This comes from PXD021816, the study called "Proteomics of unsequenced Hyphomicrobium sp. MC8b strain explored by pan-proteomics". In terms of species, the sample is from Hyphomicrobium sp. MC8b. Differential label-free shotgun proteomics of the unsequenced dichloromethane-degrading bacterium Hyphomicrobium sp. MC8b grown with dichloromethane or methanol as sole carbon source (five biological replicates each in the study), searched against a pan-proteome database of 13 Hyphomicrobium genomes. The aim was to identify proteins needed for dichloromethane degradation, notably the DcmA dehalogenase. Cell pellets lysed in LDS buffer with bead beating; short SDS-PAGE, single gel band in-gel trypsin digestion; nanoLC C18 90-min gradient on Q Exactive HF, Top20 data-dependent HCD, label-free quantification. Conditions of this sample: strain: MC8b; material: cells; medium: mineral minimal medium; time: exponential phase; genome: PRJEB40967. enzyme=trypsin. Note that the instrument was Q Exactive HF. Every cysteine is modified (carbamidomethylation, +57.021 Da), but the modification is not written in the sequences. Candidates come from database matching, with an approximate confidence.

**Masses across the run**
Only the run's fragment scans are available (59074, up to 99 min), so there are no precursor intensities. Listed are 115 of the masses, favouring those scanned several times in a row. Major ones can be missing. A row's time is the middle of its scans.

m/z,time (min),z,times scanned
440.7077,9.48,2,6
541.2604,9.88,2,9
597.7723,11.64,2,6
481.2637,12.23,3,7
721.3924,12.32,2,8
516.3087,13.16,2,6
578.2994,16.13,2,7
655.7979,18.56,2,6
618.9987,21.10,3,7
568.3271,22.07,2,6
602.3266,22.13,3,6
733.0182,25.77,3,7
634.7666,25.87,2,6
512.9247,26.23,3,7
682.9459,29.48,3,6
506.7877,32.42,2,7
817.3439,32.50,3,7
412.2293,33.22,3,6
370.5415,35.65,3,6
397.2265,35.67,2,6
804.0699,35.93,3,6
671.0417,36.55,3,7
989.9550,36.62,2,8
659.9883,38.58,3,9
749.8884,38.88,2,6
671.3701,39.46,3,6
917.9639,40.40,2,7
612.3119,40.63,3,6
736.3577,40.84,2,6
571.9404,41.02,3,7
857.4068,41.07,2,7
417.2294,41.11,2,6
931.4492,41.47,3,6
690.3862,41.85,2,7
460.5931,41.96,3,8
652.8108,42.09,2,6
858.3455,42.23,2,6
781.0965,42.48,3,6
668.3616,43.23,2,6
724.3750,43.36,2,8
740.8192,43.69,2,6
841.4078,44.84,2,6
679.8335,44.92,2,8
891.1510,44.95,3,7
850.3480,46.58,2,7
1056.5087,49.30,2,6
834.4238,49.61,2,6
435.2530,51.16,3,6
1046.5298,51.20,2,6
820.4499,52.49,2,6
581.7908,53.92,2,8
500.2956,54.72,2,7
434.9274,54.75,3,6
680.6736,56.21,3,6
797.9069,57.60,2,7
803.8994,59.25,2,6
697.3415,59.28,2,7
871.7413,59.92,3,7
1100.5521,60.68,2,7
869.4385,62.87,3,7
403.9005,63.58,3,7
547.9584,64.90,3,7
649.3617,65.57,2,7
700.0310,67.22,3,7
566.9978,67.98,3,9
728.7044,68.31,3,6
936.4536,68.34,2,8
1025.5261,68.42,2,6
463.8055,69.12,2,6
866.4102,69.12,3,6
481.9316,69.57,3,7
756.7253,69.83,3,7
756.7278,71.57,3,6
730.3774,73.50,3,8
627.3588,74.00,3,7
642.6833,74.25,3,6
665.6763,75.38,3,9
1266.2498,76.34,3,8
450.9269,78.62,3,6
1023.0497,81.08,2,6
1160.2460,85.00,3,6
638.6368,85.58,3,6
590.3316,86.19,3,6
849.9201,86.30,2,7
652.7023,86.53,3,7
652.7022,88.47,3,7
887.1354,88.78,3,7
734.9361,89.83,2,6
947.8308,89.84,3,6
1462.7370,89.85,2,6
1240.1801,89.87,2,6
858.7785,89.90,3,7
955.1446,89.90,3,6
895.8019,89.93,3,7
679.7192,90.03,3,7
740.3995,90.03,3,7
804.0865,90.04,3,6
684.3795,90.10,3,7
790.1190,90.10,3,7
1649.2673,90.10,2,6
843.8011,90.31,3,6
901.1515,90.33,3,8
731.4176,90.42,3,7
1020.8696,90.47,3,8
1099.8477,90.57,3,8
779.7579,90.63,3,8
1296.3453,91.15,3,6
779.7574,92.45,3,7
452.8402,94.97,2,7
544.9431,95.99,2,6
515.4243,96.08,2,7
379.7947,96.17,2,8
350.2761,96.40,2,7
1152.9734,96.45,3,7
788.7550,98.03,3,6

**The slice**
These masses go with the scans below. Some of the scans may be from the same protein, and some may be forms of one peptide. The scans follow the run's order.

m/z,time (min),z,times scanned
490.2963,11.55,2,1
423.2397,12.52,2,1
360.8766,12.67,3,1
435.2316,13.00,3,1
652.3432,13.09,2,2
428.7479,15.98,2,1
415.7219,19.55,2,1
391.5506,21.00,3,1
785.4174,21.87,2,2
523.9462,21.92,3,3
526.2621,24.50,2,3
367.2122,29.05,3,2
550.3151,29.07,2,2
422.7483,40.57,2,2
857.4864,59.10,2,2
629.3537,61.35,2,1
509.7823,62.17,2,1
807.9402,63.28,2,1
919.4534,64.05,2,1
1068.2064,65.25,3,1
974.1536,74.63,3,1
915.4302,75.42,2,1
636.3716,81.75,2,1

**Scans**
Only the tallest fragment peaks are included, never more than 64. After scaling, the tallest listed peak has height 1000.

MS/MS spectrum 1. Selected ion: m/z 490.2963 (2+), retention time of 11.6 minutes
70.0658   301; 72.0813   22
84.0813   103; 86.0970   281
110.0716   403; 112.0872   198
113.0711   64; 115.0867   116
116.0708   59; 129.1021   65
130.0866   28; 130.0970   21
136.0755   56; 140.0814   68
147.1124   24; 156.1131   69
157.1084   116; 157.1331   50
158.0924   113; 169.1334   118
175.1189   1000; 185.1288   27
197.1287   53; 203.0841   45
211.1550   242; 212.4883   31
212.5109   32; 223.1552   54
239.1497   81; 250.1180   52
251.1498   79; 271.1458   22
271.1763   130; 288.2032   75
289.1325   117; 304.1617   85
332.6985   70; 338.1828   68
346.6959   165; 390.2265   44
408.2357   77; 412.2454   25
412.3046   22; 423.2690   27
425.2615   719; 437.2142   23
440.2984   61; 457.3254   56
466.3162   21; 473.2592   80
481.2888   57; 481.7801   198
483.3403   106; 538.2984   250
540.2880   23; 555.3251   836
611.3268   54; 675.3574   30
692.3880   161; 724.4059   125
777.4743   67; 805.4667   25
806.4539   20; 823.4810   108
Peptide call: RVIADHLR - good, 90%
Matched peaks: 175.12 = y1; 288.20 = y2; 425.26 = y3; 540.29 = y4; 611.33 = y5; 724.41 = y6; 823.48 = y7; 412.25 = y7++; 440.30 = b4; 555.33 = b5; 692.39 = b6; 346.70 = b6++; 805.47 = b7; 157.11 = y1-H2O; 158.09 = y1-NH3; 271.18 = y2-NH3; 408.24 = y3-NH3; 806.45 = y7-NH3; 239.15 = b2-NH3; 423.27 = b4-NH3; 538.30 = b5-NH3; 675.36 = b6-NH3; 338.18 = b6-NH3++; 412.30 = a4; 777.47 = a7; 481.29 = prec-H2O++; 481.78 = prec-NH3++; 157.13 = int. IA-CO; 185.13 = int. IA; 223.16 = int. HL-CO; 251.15 = int. HL; 437.21 = int. IADH; 72.08 = Imm-V; 86.10 = Imm-L/I; 110.07 = Imm-H; 112.09 = Imm-R-NH3

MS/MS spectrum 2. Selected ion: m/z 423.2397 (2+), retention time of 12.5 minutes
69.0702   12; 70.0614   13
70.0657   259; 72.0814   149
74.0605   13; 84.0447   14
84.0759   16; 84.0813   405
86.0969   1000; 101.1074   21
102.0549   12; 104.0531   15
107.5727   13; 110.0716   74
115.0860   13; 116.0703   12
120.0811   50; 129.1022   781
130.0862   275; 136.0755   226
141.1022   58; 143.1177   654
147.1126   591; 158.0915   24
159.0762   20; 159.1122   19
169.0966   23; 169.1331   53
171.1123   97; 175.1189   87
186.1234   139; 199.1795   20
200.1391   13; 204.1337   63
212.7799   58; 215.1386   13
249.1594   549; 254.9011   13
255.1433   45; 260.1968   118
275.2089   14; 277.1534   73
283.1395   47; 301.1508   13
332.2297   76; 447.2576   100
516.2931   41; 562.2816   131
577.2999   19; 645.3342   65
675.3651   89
Peptide call: GLIDDGKK - firm, 99%
Matched peaks: 147.11 = y1; 275.21 = y2; 332.23 = y3; 447.26 = y4; 562.28 = y5; 675.37 = y6; 171.11 = b2; 129.10 = y1-H2O; 130.09 = y1-NH3; 143.12 = a2; 186.12 = int. GK; 301.15 = int. DGK; 84.08 = Imm-K-NH3; 86.10 = Imm-L/I; 101.11 = Imm-K

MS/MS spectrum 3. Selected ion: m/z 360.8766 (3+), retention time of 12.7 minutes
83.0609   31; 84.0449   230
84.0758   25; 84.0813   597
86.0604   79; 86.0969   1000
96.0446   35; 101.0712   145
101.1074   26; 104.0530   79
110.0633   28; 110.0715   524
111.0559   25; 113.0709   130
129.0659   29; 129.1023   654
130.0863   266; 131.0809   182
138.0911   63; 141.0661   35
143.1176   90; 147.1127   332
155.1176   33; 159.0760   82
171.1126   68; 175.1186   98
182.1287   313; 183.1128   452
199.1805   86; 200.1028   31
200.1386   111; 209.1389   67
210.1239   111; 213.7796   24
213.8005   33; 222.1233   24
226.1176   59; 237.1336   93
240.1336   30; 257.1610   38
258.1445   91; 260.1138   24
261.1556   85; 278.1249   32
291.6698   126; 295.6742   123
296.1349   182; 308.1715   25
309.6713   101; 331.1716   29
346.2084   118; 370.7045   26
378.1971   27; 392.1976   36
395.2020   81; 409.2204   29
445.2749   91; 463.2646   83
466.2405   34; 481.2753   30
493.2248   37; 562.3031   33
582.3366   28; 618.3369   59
Peptide call: QVLGTHVAQK - firm, 99%
Matched peaks: 147.11 = y1; 138.09 = y2++; 346.21 = y3; 445.27 = y4; 582.34 = y5; 291.67 = y5++; 370.70 = y7++; 129.10 = y1-H2O; 130.09 = y1-NH3; 257.16 = y2-H2O; 258.14 = y2-NH3; 210.12 = b2-H2O; 481.28 = b5-H2O; 618.34 = b6-H2O; 309.67 = b6-H2O++; 101.07 = a1; 200.14 = a2; 131.08 = int. GT-CO; 141.07 = int. GT-H2O; 143.12 = int. LG-CO; 159.08 = int. GT; 171.11 = int. LG; 200.10 = int. AQ; 209.14 = int. HV-CO; 237.13 = int. HV; 278.12 = int. GTH-H2O; 296.13 = int. GTH; 308.17 = int. HVA; 395.20 = int. GTHV; 409.22 = int. LGTH; 84.04 = Imm-Q-NH3; 84.08 = Imm-K-NH3; 86.10 = Imm-L/I; 101.11 = Imm-K; 110.07 = Imm-H

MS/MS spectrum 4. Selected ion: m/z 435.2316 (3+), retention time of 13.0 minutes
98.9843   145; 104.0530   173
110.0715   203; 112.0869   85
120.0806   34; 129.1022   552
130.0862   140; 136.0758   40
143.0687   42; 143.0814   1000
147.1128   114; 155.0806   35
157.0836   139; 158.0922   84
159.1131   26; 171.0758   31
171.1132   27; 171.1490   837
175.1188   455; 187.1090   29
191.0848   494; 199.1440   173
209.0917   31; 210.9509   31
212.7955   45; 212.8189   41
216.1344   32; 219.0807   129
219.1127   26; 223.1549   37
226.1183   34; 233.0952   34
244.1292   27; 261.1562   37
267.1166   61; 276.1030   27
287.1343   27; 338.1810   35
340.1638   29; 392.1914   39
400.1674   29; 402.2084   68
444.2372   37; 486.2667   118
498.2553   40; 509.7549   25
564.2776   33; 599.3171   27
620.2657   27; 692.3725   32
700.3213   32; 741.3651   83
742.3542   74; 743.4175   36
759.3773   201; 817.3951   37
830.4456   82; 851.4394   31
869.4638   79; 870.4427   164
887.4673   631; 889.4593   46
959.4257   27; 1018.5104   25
Peptide call: VVSMGSTRPGANK - firm, 99%
Matched peaks: 147.11 = y1; 261.16 = y2; 486.27 = y5; 743.42 = y7; 830.45 = y8; 887.47 = y9; 444.24 = y9++; 1018.51 = y10; 509.75 = y10++; 402.21 = y12+++; 199.14 = b2; 129.10 = y1-H2O; 130.09 = y1-NH3; 244.13 = y2-NH3; 869.46 = y9-H2O; 870.44 = y9-NH3; 171.15 = a2; 226.12 = int. PGA; 276.10 = int. SMG; 340.16 = int. PGAN; 104.05 = Imm-M; 112.09 = Imm-R-NH3

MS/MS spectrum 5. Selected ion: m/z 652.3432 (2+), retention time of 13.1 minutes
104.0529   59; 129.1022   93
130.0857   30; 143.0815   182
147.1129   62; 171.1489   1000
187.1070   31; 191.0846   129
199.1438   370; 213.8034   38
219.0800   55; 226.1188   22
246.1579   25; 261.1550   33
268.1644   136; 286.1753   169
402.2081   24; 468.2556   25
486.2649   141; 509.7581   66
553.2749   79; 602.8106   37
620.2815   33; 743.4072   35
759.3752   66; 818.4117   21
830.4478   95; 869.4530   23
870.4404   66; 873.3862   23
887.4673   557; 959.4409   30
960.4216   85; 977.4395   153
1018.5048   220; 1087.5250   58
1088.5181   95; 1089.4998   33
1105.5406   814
Same neutral mass as scan 4, in a different charge state and at about the same time. Shared peaks include that scan's y1, y2, y5, y7, y8, y9, y10 and y10++.
Peptide call: VVSMGSTRPGANK - firm, 99%
Matched peaks: 147.11 = y1; 261.16 = y2; 486.26 = y5; 743.41 = y7; 830.45 = y8; 887.47 = y9; 1018.50 = y10; 509.76 = y10++; 1105.54 = y11; 553.27 = y11++; 602.81 = y12++; 199.14 = b2; 286.18 = b3; 818.41 = b8; 129.10 = y1-H2O; 130.09 = y1-NH3; 869.45 = y9-H2O; 870.44 = y9-NH3; 1087.53 = y11-H2O; 1088.52 = y11-NH3; 268.16 = b3-H2O; 171.15 = a2; 187.11 = int. VS; 191.08 = int. SM-CO; 219.08 = int. SM; 226.12 = int. PGA; 402.21 = int. GSTR; 104.05 = Imm-M

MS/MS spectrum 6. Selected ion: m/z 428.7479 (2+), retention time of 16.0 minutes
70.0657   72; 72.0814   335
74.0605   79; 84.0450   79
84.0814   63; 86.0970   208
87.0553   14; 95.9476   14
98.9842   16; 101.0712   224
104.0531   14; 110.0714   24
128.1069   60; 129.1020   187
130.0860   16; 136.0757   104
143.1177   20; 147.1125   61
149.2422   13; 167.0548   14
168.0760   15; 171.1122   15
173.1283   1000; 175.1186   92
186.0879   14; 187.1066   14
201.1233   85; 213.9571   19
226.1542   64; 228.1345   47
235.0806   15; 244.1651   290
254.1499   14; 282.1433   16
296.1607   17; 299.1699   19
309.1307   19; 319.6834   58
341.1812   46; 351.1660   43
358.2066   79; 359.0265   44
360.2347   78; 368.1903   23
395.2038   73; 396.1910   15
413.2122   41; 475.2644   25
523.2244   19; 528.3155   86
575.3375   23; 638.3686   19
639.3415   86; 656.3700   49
Peptide call: TVQGLNPK - good, 85%
Matched peaks: 147.11 = y1; 244.17 = y2; 358.21 = y3; 528.32 = y5; 656.37 = y6; 201.12 = b2; 129.10 = y1-H2O; 130.09 = y1-NH3; 226.15 = y2-H2O; 341.18 = y3-NH3; 639.34 = y6-NH3; 368.19 = b4-H2O; 74.06 = a1; 173.13 = a2; 143.12 = int. GL-CO; 171.11 = int. GL; 186.09 = int. QG; 228.13 = int. VQ; 299.17 = int. QGL; 413.21 = int. QGLN; 70.07 = Imm-P; 72.08 = Imm-V; 84.05 = Imm-Q-NH3; 84.08 = Imm-K-NH3; 86.10 = Imm-L/I; 87.06 = Imm-N; 101.07 = Imm-Q

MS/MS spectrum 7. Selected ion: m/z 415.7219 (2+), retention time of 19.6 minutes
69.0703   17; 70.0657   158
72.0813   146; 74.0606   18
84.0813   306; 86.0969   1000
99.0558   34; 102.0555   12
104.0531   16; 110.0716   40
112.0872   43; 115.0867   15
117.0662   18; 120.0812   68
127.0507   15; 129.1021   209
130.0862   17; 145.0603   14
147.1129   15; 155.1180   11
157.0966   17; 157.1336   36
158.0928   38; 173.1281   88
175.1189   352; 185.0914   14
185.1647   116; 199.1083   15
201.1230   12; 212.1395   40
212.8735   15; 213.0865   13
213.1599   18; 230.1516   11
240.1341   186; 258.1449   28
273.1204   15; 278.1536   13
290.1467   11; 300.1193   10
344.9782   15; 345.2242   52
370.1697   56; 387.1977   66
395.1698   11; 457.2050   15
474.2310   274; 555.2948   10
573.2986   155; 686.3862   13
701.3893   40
Peptide call: GSLVSPDR - firm, 99%
Matched peaks: 175.12 = y1; 290.15 = y2; 387.20 = y3; 474.23 = y4; 573.30 = y5; 686.39 = y6; 145.06 = b2; 258.14 = b3; 158.09 = y1-NH3; 273.12 = y2-NH3; 370.17 = y3-NH3; 457.21 = y4-NH3; 555.29 = y5-H2O; 127.05 = b2-H2O; 240.13 = b3-H2O; 117.07 = a2; 230.15 = a3; 157.10 = int. SP-CO; 173.13 = int. SL-CO; 185.09 = int. SP; 185.16 = int. LV-CO; 201.12 = int. SL; 213.09 = int. PD; 213.16 = int. LV; 300.12 = int. SPD; 70.07 = Imm-P; 72.08 = Imm-V; 86.10 = Imm-L/I; 112.09 = Imm-R-NH3

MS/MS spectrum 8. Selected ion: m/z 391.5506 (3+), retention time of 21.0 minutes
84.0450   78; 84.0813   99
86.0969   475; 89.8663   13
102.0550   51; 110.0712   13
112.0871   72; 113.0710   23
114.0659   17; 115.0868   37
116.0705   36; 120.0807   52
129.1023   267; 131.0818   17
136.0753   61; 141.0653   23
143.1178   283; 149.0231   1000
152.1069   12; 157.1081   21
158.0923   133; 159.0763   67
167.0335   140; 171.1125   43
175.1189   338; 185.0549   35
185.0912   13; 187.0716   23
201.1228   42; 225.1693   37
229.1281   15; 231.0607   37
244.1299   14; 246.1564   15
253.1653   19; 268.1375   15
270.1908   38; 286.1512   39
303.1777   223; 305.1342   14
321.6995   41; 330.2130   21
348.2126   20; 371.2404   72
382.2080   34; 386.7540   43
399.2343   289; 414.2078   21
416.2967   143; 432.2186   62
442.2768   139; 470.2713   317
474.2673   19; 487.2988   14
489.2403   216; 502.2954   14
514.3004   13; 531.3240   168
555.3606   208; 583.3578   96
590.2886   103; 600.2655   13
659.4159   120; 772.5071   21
Peptide call: RLEALTGEGAR - tentative, 50%; or RIEALTGEGAR - tentative, 50%
The I/L forms fit the peaks equally well.
Matched peaks (best match): 175.12 = y1; 246.16 = y2; 303.18 = y3; 432.22 = y4; 489.24 = y5; 590.29 = y6; 270.19 = b2; 399.23 = b3; 470.27 = b4; 583.36 = b5; 157.11 = y1-H2O; 158.09 = y1-NH3; 229.13 = y2-NH3; 286.15 = y3-NH3; 414.21 = y4-H2O; 253.17 = b2-NH3; 382.21 = b3-NH3; 371.24 = a3; 442.28 = a4; 555.36 = a5; 131.08 = int. TG-CO; 141.07 = int. TG-H2O; 159.08 = int. TG; 187.07 = int. GE; 84.05 = Imm-E-H2O; 86.10 = Imm-L/I; 102.06 = Imm-E; 112.09 = Imm-R-NH3

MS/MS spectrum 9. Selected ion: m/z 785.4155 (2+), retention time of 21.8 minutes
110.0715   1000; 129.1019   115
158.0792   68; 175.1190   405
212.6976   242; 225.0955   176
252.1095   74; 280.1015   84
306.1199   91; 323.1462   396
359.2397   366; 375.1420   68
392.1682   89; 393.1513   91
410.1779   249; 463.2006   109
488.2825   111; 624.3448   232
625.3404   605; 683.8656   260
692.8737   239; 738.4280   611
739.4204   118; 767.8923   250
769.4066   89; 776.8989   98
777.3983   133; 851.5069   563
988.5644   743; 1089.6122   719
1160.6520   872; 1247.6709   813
Peptide call: ANHSATHLLHEALR - firm, 99%
Matched peaks: 175.12 = y1; 359.24 = y3; 488.28 = y4; 625.34 = y5; 738.43 = y6; 851.51 = y7; 988.56 = y8; 1089.61 = y9; 1160.65 = y10; 1247.67 = y11; 624.34 = y11++; 692.87 = y12++; 323.15 = b3; 410.18 = b4; 683.87 = y12-H2O++; 306.12 = b3-NH3; 392.17 = b4-H2O; 393.15 = b4-NH3; 463.20 = b5-H2O; 776.90 = prec-NH3++; 252.11 = int. NH; 110.07 = Imm-H; 777.40 = prec-NH3++ isotope

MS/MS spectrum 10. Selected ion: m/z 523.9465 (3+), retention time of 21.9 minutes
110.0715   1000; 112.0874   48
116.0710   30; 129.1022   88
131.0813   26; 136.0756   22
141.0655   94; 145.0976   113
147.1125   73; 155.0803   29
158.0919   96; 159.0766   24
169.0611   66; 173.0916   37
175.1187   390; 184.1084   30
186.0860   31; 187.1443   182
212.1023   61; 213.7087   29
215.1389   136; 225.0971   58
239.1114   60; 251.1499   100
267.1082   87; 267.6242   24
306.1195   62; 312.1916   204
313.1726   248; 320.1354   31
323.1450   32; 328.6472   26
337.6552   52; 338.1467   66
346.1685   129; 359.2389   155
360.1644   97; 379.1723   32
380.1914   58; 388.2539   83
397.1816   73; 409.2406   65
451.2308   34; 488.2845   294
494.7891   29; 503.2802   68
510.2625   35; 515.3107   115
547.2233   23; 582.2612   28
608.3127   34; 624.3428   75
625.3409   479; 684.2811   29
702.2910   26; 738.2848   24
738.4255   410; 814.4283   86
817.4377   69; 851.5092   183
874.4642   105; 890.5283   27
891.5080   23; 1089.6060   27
The same neutral mass as scan 9, at another charge and at about the same time. The peaks in common include scan 9's y1, y3, y4, y5, y6, y7, y9 and y11++.
Peptide call: ANHSATHLLHEALR - firm, 99%
Matched peaks: 175.12 = y1; 359.24 = y3; 488.28 = y4; 625.34 = y5; 313.17 = y5++; 738.43 = y6; 851.51 = y7; 494.79 = y8++; 1089.61 = y9; 624.34 = y11++; 186.09 = b2; 323.15 = b3; 582.26 = b6; 360.16 = b7++; 608.31 = y5-NH3; 169.06 = b2-NH3; 306.12 = b3-NH3; 702.29 = b7-NH3; 158.09 = a2; 131.08 = int. SA-CO; 141.07 = int. SA-H2O; 145.10 = int. AT-CO; 155.08 = int. AT-H2O; 159.08 = int. SA; 173.09 = int. AT; 225.10 = int. HS; 239.11 = int. TH; 251.15 = int. HL; 267.11 = int. HE; 320.14 = int. HEA-H2O; 338.15 = int. HEA; 380.19 = int. LHE; 397.18 = int. HSAT; 451.23 = int. LHEA; 110.07 = Imm-H; 112.09 = Imm-R-NH3

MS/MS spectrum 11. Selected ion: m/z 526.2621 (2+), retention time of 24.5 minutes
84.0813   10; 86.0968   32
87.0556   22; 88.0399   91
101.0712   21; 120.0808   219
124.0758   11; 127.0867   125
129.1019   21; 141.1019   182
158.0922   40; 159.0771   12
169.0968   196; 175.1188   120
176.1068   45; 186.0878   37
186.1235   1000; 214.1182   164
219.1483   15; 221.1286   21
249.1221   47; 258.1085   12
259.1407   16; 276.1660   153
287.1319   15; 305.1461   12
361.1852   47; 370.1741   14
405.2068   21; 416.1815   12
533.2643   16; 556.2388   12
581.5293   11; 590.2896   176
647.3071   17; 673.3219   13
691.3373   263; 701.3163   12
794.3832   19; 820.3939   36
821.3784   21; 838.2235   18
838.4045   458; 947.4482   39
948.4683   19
Peptide call: NVFTGQETR - firm, 99%
Matched peaks: 175.12 = y1; 276.17 = y2; 405.21 = y3; 533.26 = y4; 590.29 = y5; 691.34 = y6; 838.40 = y7; 214.12 = b2; 361.19 = b3; 647.31 = b6; 158.09 = y1-NH3; 259.14 = y2-NH3; 287.13 = y5-NH3++; 673.32 = y6-H2O; 820.39 = y7-H2O; 821.38 = y7-NH3; 87.06 = a1; 186.12 = a2; 159.08 = int. TG; 186.09 = int. GQ; 221.13 = int. FT-CO; 249.12 = int. FT; 258.11 = int. QE; 101.07 = Imm-Q; 120.08 = Imm-F

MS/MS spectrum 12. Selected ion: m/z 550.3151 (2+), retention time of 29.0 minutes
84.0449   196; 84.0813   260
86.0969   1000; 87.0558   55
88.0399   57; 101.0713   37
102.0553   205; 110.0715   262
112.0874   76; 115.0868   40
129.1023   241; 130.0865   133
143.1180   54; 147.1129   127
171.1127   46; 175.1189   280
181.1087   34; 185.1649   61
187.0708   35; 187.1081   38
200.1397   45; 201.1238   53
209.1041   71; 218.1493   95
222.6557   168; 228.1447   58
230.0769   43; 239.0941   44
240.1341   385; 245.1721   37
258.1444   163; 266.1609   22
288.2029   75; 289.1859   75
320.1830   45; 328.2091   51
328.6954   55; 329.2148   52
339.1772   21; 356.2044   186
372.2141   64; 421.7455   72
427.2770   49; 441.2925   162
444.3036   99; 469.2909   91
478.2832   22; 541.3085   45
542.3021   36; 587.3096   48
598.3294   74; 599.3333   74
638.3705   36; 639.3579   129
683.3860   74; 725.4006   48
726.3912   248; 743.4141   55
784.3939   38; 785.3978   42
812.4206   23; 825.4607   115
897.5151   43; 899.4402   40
Relative to scan 7, this peptide measures about 269.19 Da heavier. Recurring here: scan 7's b3 and y1. Shifted by that mass: that scan's y4 to 743.41 (y6 here).
Peptide call: GSLVSPDRLR - firm, 99%
Matched peaks: 175.12 = y1; 288.20 = y2; 444.30 = y3; 328.70 = y5++; 743.41 = y6; 372.21 = y6++; 421.75 = y7++; 478.28 = y8++; 258.14 = b3; 812.42 = b8; 427.28 = y3-NH3; 542.30 = y4-NH3; 638.37 = y5-H2O; 639.36 = y5-NH3; 320.18 = y5-NH3++; 725.40 = y6-H2O; 726.39 = y6-NH3; 825.46 = y7-NH3; 240.13 = b3-H2O; 187.11 = int. VS; 201.12 = int. SL; 86.10 = Imm-L/I; 88.04 = Imm-D; 112.09 = Imm-R-NH3

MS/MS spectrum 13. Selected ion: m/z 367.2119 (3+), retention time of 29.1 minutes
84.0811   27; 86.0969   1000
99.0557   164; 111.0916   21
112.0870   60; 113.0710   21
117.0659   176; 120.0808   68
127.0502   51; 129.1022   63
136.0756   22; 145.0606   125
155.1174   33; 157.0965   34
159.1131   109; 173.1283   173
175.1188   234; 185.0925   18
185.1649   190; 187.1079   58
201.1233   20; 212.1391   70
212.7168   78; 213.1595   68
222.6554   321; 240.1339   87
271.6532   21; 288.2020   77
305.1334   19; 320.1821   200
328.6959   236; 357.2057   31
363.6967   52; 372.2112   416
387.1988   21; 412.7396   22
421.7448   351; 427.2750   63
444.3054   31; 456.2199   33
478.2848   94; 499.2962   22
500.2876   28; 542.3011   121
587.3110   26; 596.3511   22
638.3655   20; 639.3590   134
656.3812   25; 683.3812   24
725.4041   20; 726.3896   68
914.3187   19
The same neutral mass as scan 12, at another charge and at about the same time. The peaks in common include scan 12's y1, y2, y3, y5++, y6++, y7++ and y8++.
Peptide call: GSLVSPDRLR - firm, 99%
Matched peaks: 175.12 = y1; 288.20 = y2; 444.31 = y3; 222.66 = y3++; 656.38 = y5; 328.70 = y5++; 372.21 = y6++; 421.74 = y7++; 478.28 = y8++; 145.06 = b2; 427.28 = y3-NH3; 542.30 = y4-NH3; 271.65 = y4-NH3++; 638.37 = y5-H2O; 639.36 = y5-NH3; 320.18 = y5-NH3++; 725.40 = y6-H2O; 726.39 = y6-NH3; 363.70 = y6-NH3++; 412.74 = y7-H2O++; 127.05 = b2-H2O; 240.13 = b3-H2O; 117.07 = a2; 157.10 = int. SP-CO; 159.11 = int. VS-CO; 173.13 = int. SL-CO; 185.09 = int. SP; 185.16 = int. LV-CO; 187.11 = int. VS; 201.12 = int. SL; 213.16 = int. LV; 456.22 = int. SPDR; 86.10 = Imm-L/I; 112.09 = Imm-R-NH3

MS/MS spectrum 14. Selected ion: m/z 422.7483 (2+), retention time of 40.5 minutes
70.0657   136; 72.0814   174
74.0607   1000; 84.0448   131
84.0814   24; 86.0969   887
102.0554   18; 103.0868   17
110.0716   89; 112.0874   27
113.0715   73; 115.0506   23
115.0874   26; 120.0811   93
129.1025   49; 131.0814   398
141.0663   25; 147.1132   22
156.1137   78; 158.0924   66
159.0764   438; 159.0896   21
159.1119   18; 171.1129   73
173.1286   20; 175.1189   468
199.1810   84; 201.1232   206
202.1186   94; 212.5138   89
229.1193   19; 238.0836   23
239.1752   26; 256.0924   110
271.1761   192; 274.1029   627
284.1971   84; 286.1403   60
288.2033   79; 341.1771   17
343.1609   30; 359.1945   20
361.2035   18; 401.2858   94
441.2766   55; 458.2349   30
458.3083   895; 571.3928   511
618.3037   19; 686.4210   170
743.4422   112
Peptide call: TGDIGLIR - firm, 99%
Matched peaks: 175.12 = y1; 288.20 = y2; 401.29 = y3; 458.31 = y4; 571.39 = y5; 686.42 = y6; 743.44 = y7; 159.08 = b2; 274.10 = b3; 158.09 = y1-NH3; 271.18 = y2-NH3; 141.07 = b2-H2O; 256.09 = b3-H2O; 74.06 = a1; 131.08 = a2; 171.11 = int. IG; 201.12 = int. DI-CO; 229.12 = int. DI; 284.20 = int. IGL; 286.14 = int. GDI; 343.16 = int. GDIG; 86.10 = Imm-L/I; 112.09 = Imm-R-NH3

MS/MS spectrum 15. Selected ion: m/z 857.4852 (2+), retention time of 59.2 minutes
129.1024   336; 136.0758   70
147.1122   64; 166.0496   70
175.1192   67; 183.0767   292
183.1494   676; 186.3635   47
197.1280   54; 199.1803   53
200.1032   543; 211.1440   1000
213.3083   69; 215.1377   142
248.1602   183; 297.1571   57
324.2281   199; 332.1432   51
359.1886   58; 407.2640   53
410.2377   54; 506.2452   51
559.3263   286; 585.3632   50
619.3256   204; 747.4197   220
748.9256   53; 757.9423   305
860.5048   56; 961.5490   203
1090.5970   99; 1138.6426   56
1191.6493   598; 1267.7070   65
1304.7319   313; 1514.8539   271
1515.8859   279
Peptide call: AQPLITETLKLEETK - firm, 99%
Matched peaks: 147.11 = y1; 248.16 = y2; 506.25 = y4; 619.33 = y5; 747.42 = y6; 860.50 = y7; 961.55 = y8; 1090.60 = y9; 1191.65 = y10; 1304.73 = y11; 1514.85 = y13; 757.94 = y13++; 200.10 = b2; 297.16 = b3; 410.24 = b4; 129.10 = y1-H2O; 359.19 = y3-H2O; 748.93 = y13-H2O++; 183.08 = b2-NH3; 183.15 = int. PL-CO; 197.13 = int. IT-H2O; 211.14 = int. PL; 215.14 = int. IT; 324.23 = int. PLI; 332.14 = int. TET

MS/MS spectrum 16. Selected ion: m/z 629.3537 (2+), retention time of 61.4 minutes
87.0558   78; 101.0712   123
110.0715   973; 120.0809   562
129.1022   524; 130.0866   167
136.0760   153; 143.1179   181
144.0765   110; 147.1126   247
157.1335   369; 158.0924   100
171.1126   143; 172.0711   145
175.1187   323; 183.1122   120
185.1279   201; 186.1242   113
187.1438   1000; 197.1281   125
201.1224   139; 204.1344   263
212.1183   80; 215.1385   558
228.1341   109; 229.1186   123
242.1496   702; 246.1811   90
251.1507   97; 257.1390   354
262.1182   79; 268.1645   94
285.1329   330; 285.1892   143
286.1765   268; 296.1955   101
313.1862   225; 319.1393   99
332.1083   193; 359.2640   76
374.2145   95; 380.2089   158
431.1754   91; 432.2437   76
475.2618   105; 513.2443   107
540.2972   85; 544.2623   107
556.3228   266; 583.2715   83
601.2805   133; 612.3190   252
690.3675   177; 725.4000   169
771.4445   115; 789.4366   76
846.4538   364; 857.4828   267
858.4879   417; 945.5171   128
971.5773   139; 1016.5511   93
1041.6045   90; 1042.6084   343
Peptide call: AGLAVGVTDDLVK - firm, 99%
Matched peaks: 147.11 = y1; 246.18 = y2; 359.26 = y3; 690.37 = y6; 789.44 = y7; 846.45 = y8; 945.52 = y9; 1016.55 = y10; 242.15 = b3; 313.19 = b4; 129.10 = y1-H2O; 130.09 = y1-NH3; 556.32 = y11-H2O++; 101.07 = a2; 285.19 = a4

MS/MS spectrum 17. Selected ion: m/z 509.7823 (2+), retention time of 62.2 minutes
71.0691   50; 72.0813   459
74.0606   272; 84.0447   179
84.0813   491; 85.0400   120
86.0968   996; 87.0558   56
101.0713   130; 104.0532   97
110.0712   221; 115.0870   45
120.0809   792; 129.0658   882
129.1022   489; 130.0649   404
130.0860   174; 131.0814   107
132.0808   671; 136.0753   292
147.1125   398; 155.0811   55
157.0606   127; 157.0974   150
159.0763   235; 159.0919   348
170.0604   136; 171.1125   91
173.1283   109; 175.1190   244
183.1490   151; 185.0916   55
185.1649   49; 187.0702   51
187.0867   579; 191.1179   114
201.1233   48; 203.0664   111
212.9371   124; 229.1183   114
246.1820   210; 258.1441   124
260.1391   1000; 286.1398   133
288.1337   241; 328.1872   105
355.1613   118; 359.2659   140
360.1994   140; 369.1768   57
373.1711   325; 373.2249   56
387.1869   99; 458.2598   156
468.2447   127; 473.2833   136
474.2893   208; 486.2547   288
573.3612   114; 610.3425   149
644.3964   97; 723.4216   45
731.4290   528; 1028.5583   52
Peptide call: TWSAVDLVK - firm, 99%
Matched peaks: 147.11 = y1; 246.18 = y2; 359.27 = y3; 474.29 = y4; 573.36 = y5; 644.40 = y6; 731.43 = y7; 288.13 = b2; 129.10 = y1-H2O; 130.09 = y1-NH3; 74.06 = a1; 260.14 = a2; 258.14 = int. SAV; 286.14 = int. AVD; 328.19 = int. VDL; 373.17 = int. SAVD; 72.08 = Imm-V; 84.08 = Imm-K-NH3; 86.10 = Imm-L/I; 159.09 = Imm-W

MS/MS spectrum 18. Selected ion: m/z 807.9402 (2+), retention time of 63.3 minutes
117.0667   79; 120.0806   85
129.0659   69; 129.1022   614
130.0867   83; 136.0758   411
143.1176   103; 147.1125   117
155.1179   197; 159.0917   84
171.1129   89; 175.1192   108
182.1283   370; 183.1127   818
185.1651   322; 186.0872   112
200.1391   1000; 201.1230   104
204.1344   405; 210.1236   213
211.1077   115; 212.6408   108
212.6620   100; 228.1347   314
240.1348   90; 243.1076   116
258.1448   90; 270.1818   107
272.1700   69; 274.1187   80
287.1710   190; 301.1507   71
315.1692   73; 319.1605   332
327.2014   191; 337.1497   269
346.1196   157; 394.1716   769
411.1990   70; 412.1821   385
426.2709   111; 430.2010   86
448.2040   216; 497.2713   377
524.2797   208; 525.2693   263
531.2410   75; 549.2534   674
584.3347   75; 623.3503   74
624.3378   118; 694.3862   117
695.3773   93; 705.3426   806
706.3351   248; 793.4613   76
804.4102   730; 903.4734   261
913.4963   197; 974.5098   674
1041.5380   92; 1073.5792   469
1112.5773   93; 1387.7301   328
Peptide call: QVGSGIVAVVGVTEDGK - firm, 99%
Matched peaks: 147.11 = y1; 204.13 = y2; 319.16 = y3; 448.20 = y4; 549.25 = y5; 705.34 = y7; 804.41 = y8; 903.47 = y9; 974.51 = y10; 1073.58 = y11; 1387.73 = y15; 694.39 = y15++; 228.13 = b2; 129.10 = y1-H2O; 130.09 = y1-NH3; 301.15 = y3-H2O; 430.20 = y4-H2O; 531.24 = y5-H2O; 210.12 = b2-H2O; 211.11 = b2-NH3; 411.20 = b5-H2O; 412.18 = b5-NH3; 524.28 = b6-H2O; 525.27 = b6-NH3; 623.35 = b7-H2O; 624.34 = b7-NH3; 695.38 = b8-NH3; 793.46 = b9-H2O; 200.14 = a2; 143.12 = int. GI-CO; 171.11 = int. GI; 183.11 = int. VT-H2O; 201.12 = int. VT; 240.13 = int. SGI-H2O; 258.14 = int. SGI; 270.18 = int. GIV; 315.17 = int. GSGI; 327.20 = int. AVVG

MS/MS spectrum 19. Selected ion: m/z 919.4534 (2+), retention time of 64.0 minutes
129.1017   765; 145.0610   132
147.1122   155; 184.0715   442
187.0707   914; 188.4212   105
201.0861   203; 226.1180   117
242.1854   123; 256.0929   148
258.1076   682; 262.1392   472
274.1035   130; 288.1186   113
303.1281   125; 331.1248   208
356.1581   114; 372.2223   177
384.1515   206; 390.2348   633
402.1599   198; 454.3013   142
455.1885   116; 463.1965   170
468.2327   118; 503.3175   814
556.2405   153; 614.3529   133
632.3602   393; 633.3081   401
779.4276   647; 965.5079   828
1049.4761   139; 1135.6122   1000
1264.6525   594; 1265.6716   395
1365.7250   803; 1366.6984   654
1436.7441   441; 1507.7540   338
Peptide call: GSGEAATEGLWFEIKDK - firm, 99%
Matched peaks: 147.11 = y1; 262.14 = y2; 390.23 = y3; 503.32 = y4; 632.36 = y5; 779.43 = y6; 965.51 = y7; 1135.61 = y9; 1264.65 = y10; 1436.74 = y12; 145.06 = b2; 331.12 = b4; 402.16 = b5; 129.10 = y1-H2O; 372.22 = y3-H2O; 614.35 = y5-H2O; 184.07 = b3-H2O; 384.15 = b5-H2O; 455.19 = b6-H2O; 556.24 = b7-H2O; 303.13 = a4; 187.07 = int. GE; 201.09 = int. EA; 242.19 = int. IK; 256.09 = int. SGE-H2O; 258.11 = int. GEA; 274.10 = int. SGE; 288.12 = int. TEG; 463.20 = int. WFE

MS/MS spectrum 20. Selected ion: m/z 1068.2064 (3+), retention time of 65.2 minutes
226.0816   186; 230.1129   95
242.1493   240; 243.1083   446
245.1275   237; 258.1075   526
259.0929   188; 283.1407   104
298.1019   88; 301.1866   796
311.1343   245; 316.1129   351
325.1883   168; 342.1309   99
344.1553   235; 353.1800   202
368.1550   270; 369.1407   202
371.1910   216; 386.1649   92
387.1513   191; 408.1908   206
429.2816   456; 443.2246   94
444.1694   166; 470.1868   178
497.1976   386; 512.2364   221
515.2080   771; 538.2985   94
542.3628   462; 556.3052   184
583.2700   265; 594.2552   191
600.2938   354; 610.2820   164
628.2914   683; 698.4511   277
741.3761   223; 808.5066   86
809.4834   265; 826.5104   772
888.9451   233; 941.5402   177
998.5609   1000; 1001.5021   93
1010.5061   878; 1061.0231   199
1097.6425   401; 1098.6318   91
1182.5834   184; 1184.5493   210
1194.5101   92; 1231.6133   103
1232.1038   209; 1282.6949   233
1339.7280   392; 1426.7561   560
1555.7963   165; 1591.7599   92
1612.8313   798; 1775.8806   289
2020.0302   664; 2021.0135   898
Peptide call: AGDEGALILNQTPFYGESGGQVGDQGVIKGPK - firm, 98%
Matched peaks: 301.19 = y3; 429.28 = y4; 542.36 = y5; 698.45 = y7; 826.51 = y8; 941.54 = y9; 998.56 = y10; 1097.64 = y11; 1282.69 = y13; 1339.73 = y14; 1426.76 = y15; 1555.80 = y16; 1612.83 = y17; 1775.88 = y18; 2020.03 = y20; 1010.51 = y20++; 1061.02 = y21++; 809.48 = y8-NH3; 1001.50 = y20-H2O++; 226.08 = b3-H2O; 230.11 = int. QT; 242.15 = int. GAL; 243.11 = int. NQ; 245.13 = int. PF; 258.11 = int. EGA; 344.16 = int. NQT; 371.19 = int. EGAL; 408.19 = int. PFY; 497.20 = int. FYGE; 594.26 = int. PFYGE

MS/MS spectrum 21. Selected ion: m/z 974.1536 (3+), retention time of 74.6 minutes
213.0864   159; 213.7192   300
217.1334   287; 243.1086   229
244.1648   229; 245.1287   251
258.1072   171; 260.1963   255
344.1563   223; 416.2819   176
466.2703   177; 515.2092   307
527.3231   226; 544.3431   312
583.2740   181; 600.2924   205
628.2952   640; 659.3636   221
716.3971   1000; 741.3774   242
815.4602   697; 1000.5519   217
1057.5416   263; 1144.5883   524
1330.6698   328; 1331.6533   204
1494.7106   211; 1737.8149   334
Compared with scan 20, this peptide measures about 282.16 Da lighter. Shifted by that mass: that scan's y5 to 260.20 (y2 here), y7 to 416.28 (y4 here), y8 to 544.34 (y5 here), y10 to 716.40 (y7 here), y13 to 1000.55 (y10 here).
Peptide call: AGDEGALILNQTPFYGESGGQVGDQGVIK - good, 90%
Matched peaks: 260.20 = y2; 416.28 = y4; 544.34 = y5; 659.36 = y6; 716.40 = y7; 815.46 = y8; 1000.55 = y10; 1144.59 = y12; 1330.67 = y14; 1737.81 = y17; 527.32 = y5-NH3; 217.13 = int. PF-CO; 243.11 = int. NQ; 245.13 = int. PF; 258.11 = int. EGA; 344.16 = int. NQT

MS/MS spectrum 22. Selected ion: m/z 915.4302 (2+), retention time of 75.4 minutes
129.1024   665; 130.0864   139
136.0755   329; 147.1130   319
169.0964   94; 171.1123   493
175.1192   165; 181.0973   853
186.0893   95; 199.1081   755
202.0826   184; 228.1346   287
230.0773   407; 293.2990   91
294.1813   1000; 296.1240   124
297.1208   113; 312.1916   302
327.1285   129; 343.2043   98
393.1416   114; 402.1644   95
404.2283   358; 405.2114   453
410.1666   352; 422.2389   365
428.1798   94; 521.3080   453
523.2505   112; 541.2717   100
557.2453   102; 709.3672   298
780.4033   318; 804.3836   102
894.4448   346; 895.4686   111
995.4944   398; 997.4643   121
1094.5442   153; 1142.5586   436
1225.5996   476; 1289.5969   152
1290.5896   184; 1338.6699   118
Peptide call: NDPTLM[+15.9949]FTNAGMVQFK - firm, 99%
Matched peaks: 147.11 = y1; 294.18 = y2; 422.24 = y3; 521.31 = y4; 709.37 = y6; 780.40 = y7; 894.44 = y8; 995.49 = y9; 1142.56 = y10; 1289.60 = y11; 230.08 = b2; 327.13 = b3; 428.18 = b4; 129.10 = y1-H2O; 130.09 = y1-NH3; 404.23 = y3-H2O; 405.21 = y3-NH3; 1225.60 = y11-CH4SO; 410.17 = b4-H2O; 523.25 = b5-H2O; 202.08 = a2; 171.11 = int. PT-CO; 181.10 = int. PT-H2O; 199.11 = int. PT; 228.13 = int. VQ; 312.19 = int. PTL; 1290.59 = y11 isotope

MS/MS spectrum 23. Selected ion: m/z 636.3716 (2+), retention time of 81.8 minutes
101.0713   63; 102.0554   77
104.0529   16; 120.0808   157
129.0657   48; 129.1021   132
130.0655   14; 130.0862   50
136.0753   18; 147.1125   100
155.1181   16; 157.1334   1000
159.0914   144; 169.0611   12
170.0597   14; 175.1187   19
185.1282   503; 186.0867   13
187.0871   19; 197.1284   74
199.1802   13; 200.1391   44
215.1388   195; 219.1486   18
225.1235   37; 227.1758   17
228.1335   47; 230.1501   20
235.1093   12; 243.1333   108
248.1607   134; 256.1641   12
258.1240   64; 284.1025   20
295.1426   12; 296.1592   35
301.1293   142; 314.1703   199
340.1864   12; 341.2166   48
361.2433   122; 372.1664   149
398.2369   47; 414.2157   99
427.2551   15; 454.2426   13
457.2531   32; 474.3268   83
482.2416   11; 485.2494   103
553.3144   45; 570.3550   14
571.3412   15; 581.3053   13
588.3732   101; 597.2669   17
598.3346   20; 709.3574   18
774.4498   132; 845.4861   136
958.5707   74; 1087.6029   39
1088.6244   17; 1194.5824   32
Peptide call: AIELAWNLLTK - firm, 99%
Matched peaks: 147.11 = y1; 248.16 = y2; 361.24 = y3; 474.33 = y4; 588.37 = y5; 774.45 = y6; 845.49 = y7; 958.57 = y8; 1087.60 = y9; 185.13 = b2; 314.17 = b3; 427.26 = b4; 129.10 = y1-H2O; 130.09 = y1-NH3; 230.15 = y2-H2O; 570.36 = y5-H2O; 571.34 = y5-NH3; 296.16 = b3-H2O; 157.13 = a2; 197.13 = int. LT-H2O; 199.18 = int. LL-CO; 200.14 = int. NL-CO; 215.14 = int. LT; 225.12 = int. IE-H2O; 227.18 = int. LL; 228.13 = int. NL; 243.13 = int. IE; 258.12 = int. AW; 301.13 = int. WN; 341.22 = int. NLL; 372.17 = int. AWN; 414.22 = int. WNL; 485.25 = int. LAWN; 102.06 = Imm-E; 159.09 = Imm-W

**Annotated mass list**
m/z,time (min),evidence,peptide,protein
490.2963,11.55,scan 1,RVIADHLR,alaS
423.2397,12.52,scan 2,GLIDDGKK,alaS
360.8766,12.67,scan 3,QVLGTHVAQK,alaS
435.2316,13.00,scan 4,VVSMGSTRPGANK,alaS
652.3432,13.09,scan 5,VVSMGSTRPGANK,alaS
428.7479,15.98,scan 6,TVQGLNPK,alaS
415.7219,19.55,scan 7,GSLVSPDR,alaS
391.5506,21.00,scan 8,RLEALTGEGAR (I or L uncertain),alaS
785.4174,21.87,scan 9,ANHSATHLLHEALR,alaS
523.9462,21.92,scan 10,ANHSATHLLHEALR,alaS
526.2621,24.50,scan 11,NVFTGQETR,alaS
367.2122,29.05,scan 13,GSLVSPDRLR,alaS
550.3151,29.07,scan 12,GSLVSPDRLR,alaS
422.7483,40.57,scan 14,TGDIGLIR,a variant or close relative of alaS
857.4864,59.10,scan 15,AQPLITETLKLEETK,alaS
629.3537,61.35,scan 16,AGLAVGVTDDLVK,a variant or close relative of alaS
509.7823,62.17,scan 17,TWSAVDLVK,alaS
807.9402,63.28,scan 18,QVGSGIVAVVGVTEDGK,alaS
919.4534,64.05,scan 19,GSGEAATEGLWFEIKDK,alaS
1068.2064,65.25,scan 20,AGDEGALILNQTPFYGESGGQVGDQGVIKGPK,alaS
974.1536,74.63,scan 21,AGDEGALILNQTPFYGESGGQVGDQGVIK,alaS
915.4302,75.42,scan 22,NDPTLM[+15.9949]FTNAGMVQFK,alaS
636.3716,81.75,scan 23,AIELAWNLLTK,alaS

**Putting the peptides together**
- Scans 1, 2, 3, 4, 5, 6, 7, 8, 9, 10, 11, 12, 13, 14, 15, 16, 17, 18, 19, 20, 21, 22 and 23: 20 peptides of Alanine--tRNA ligase (alaS, N0B5V1, Hyphomicrobium denitrificans) or of its close relatives.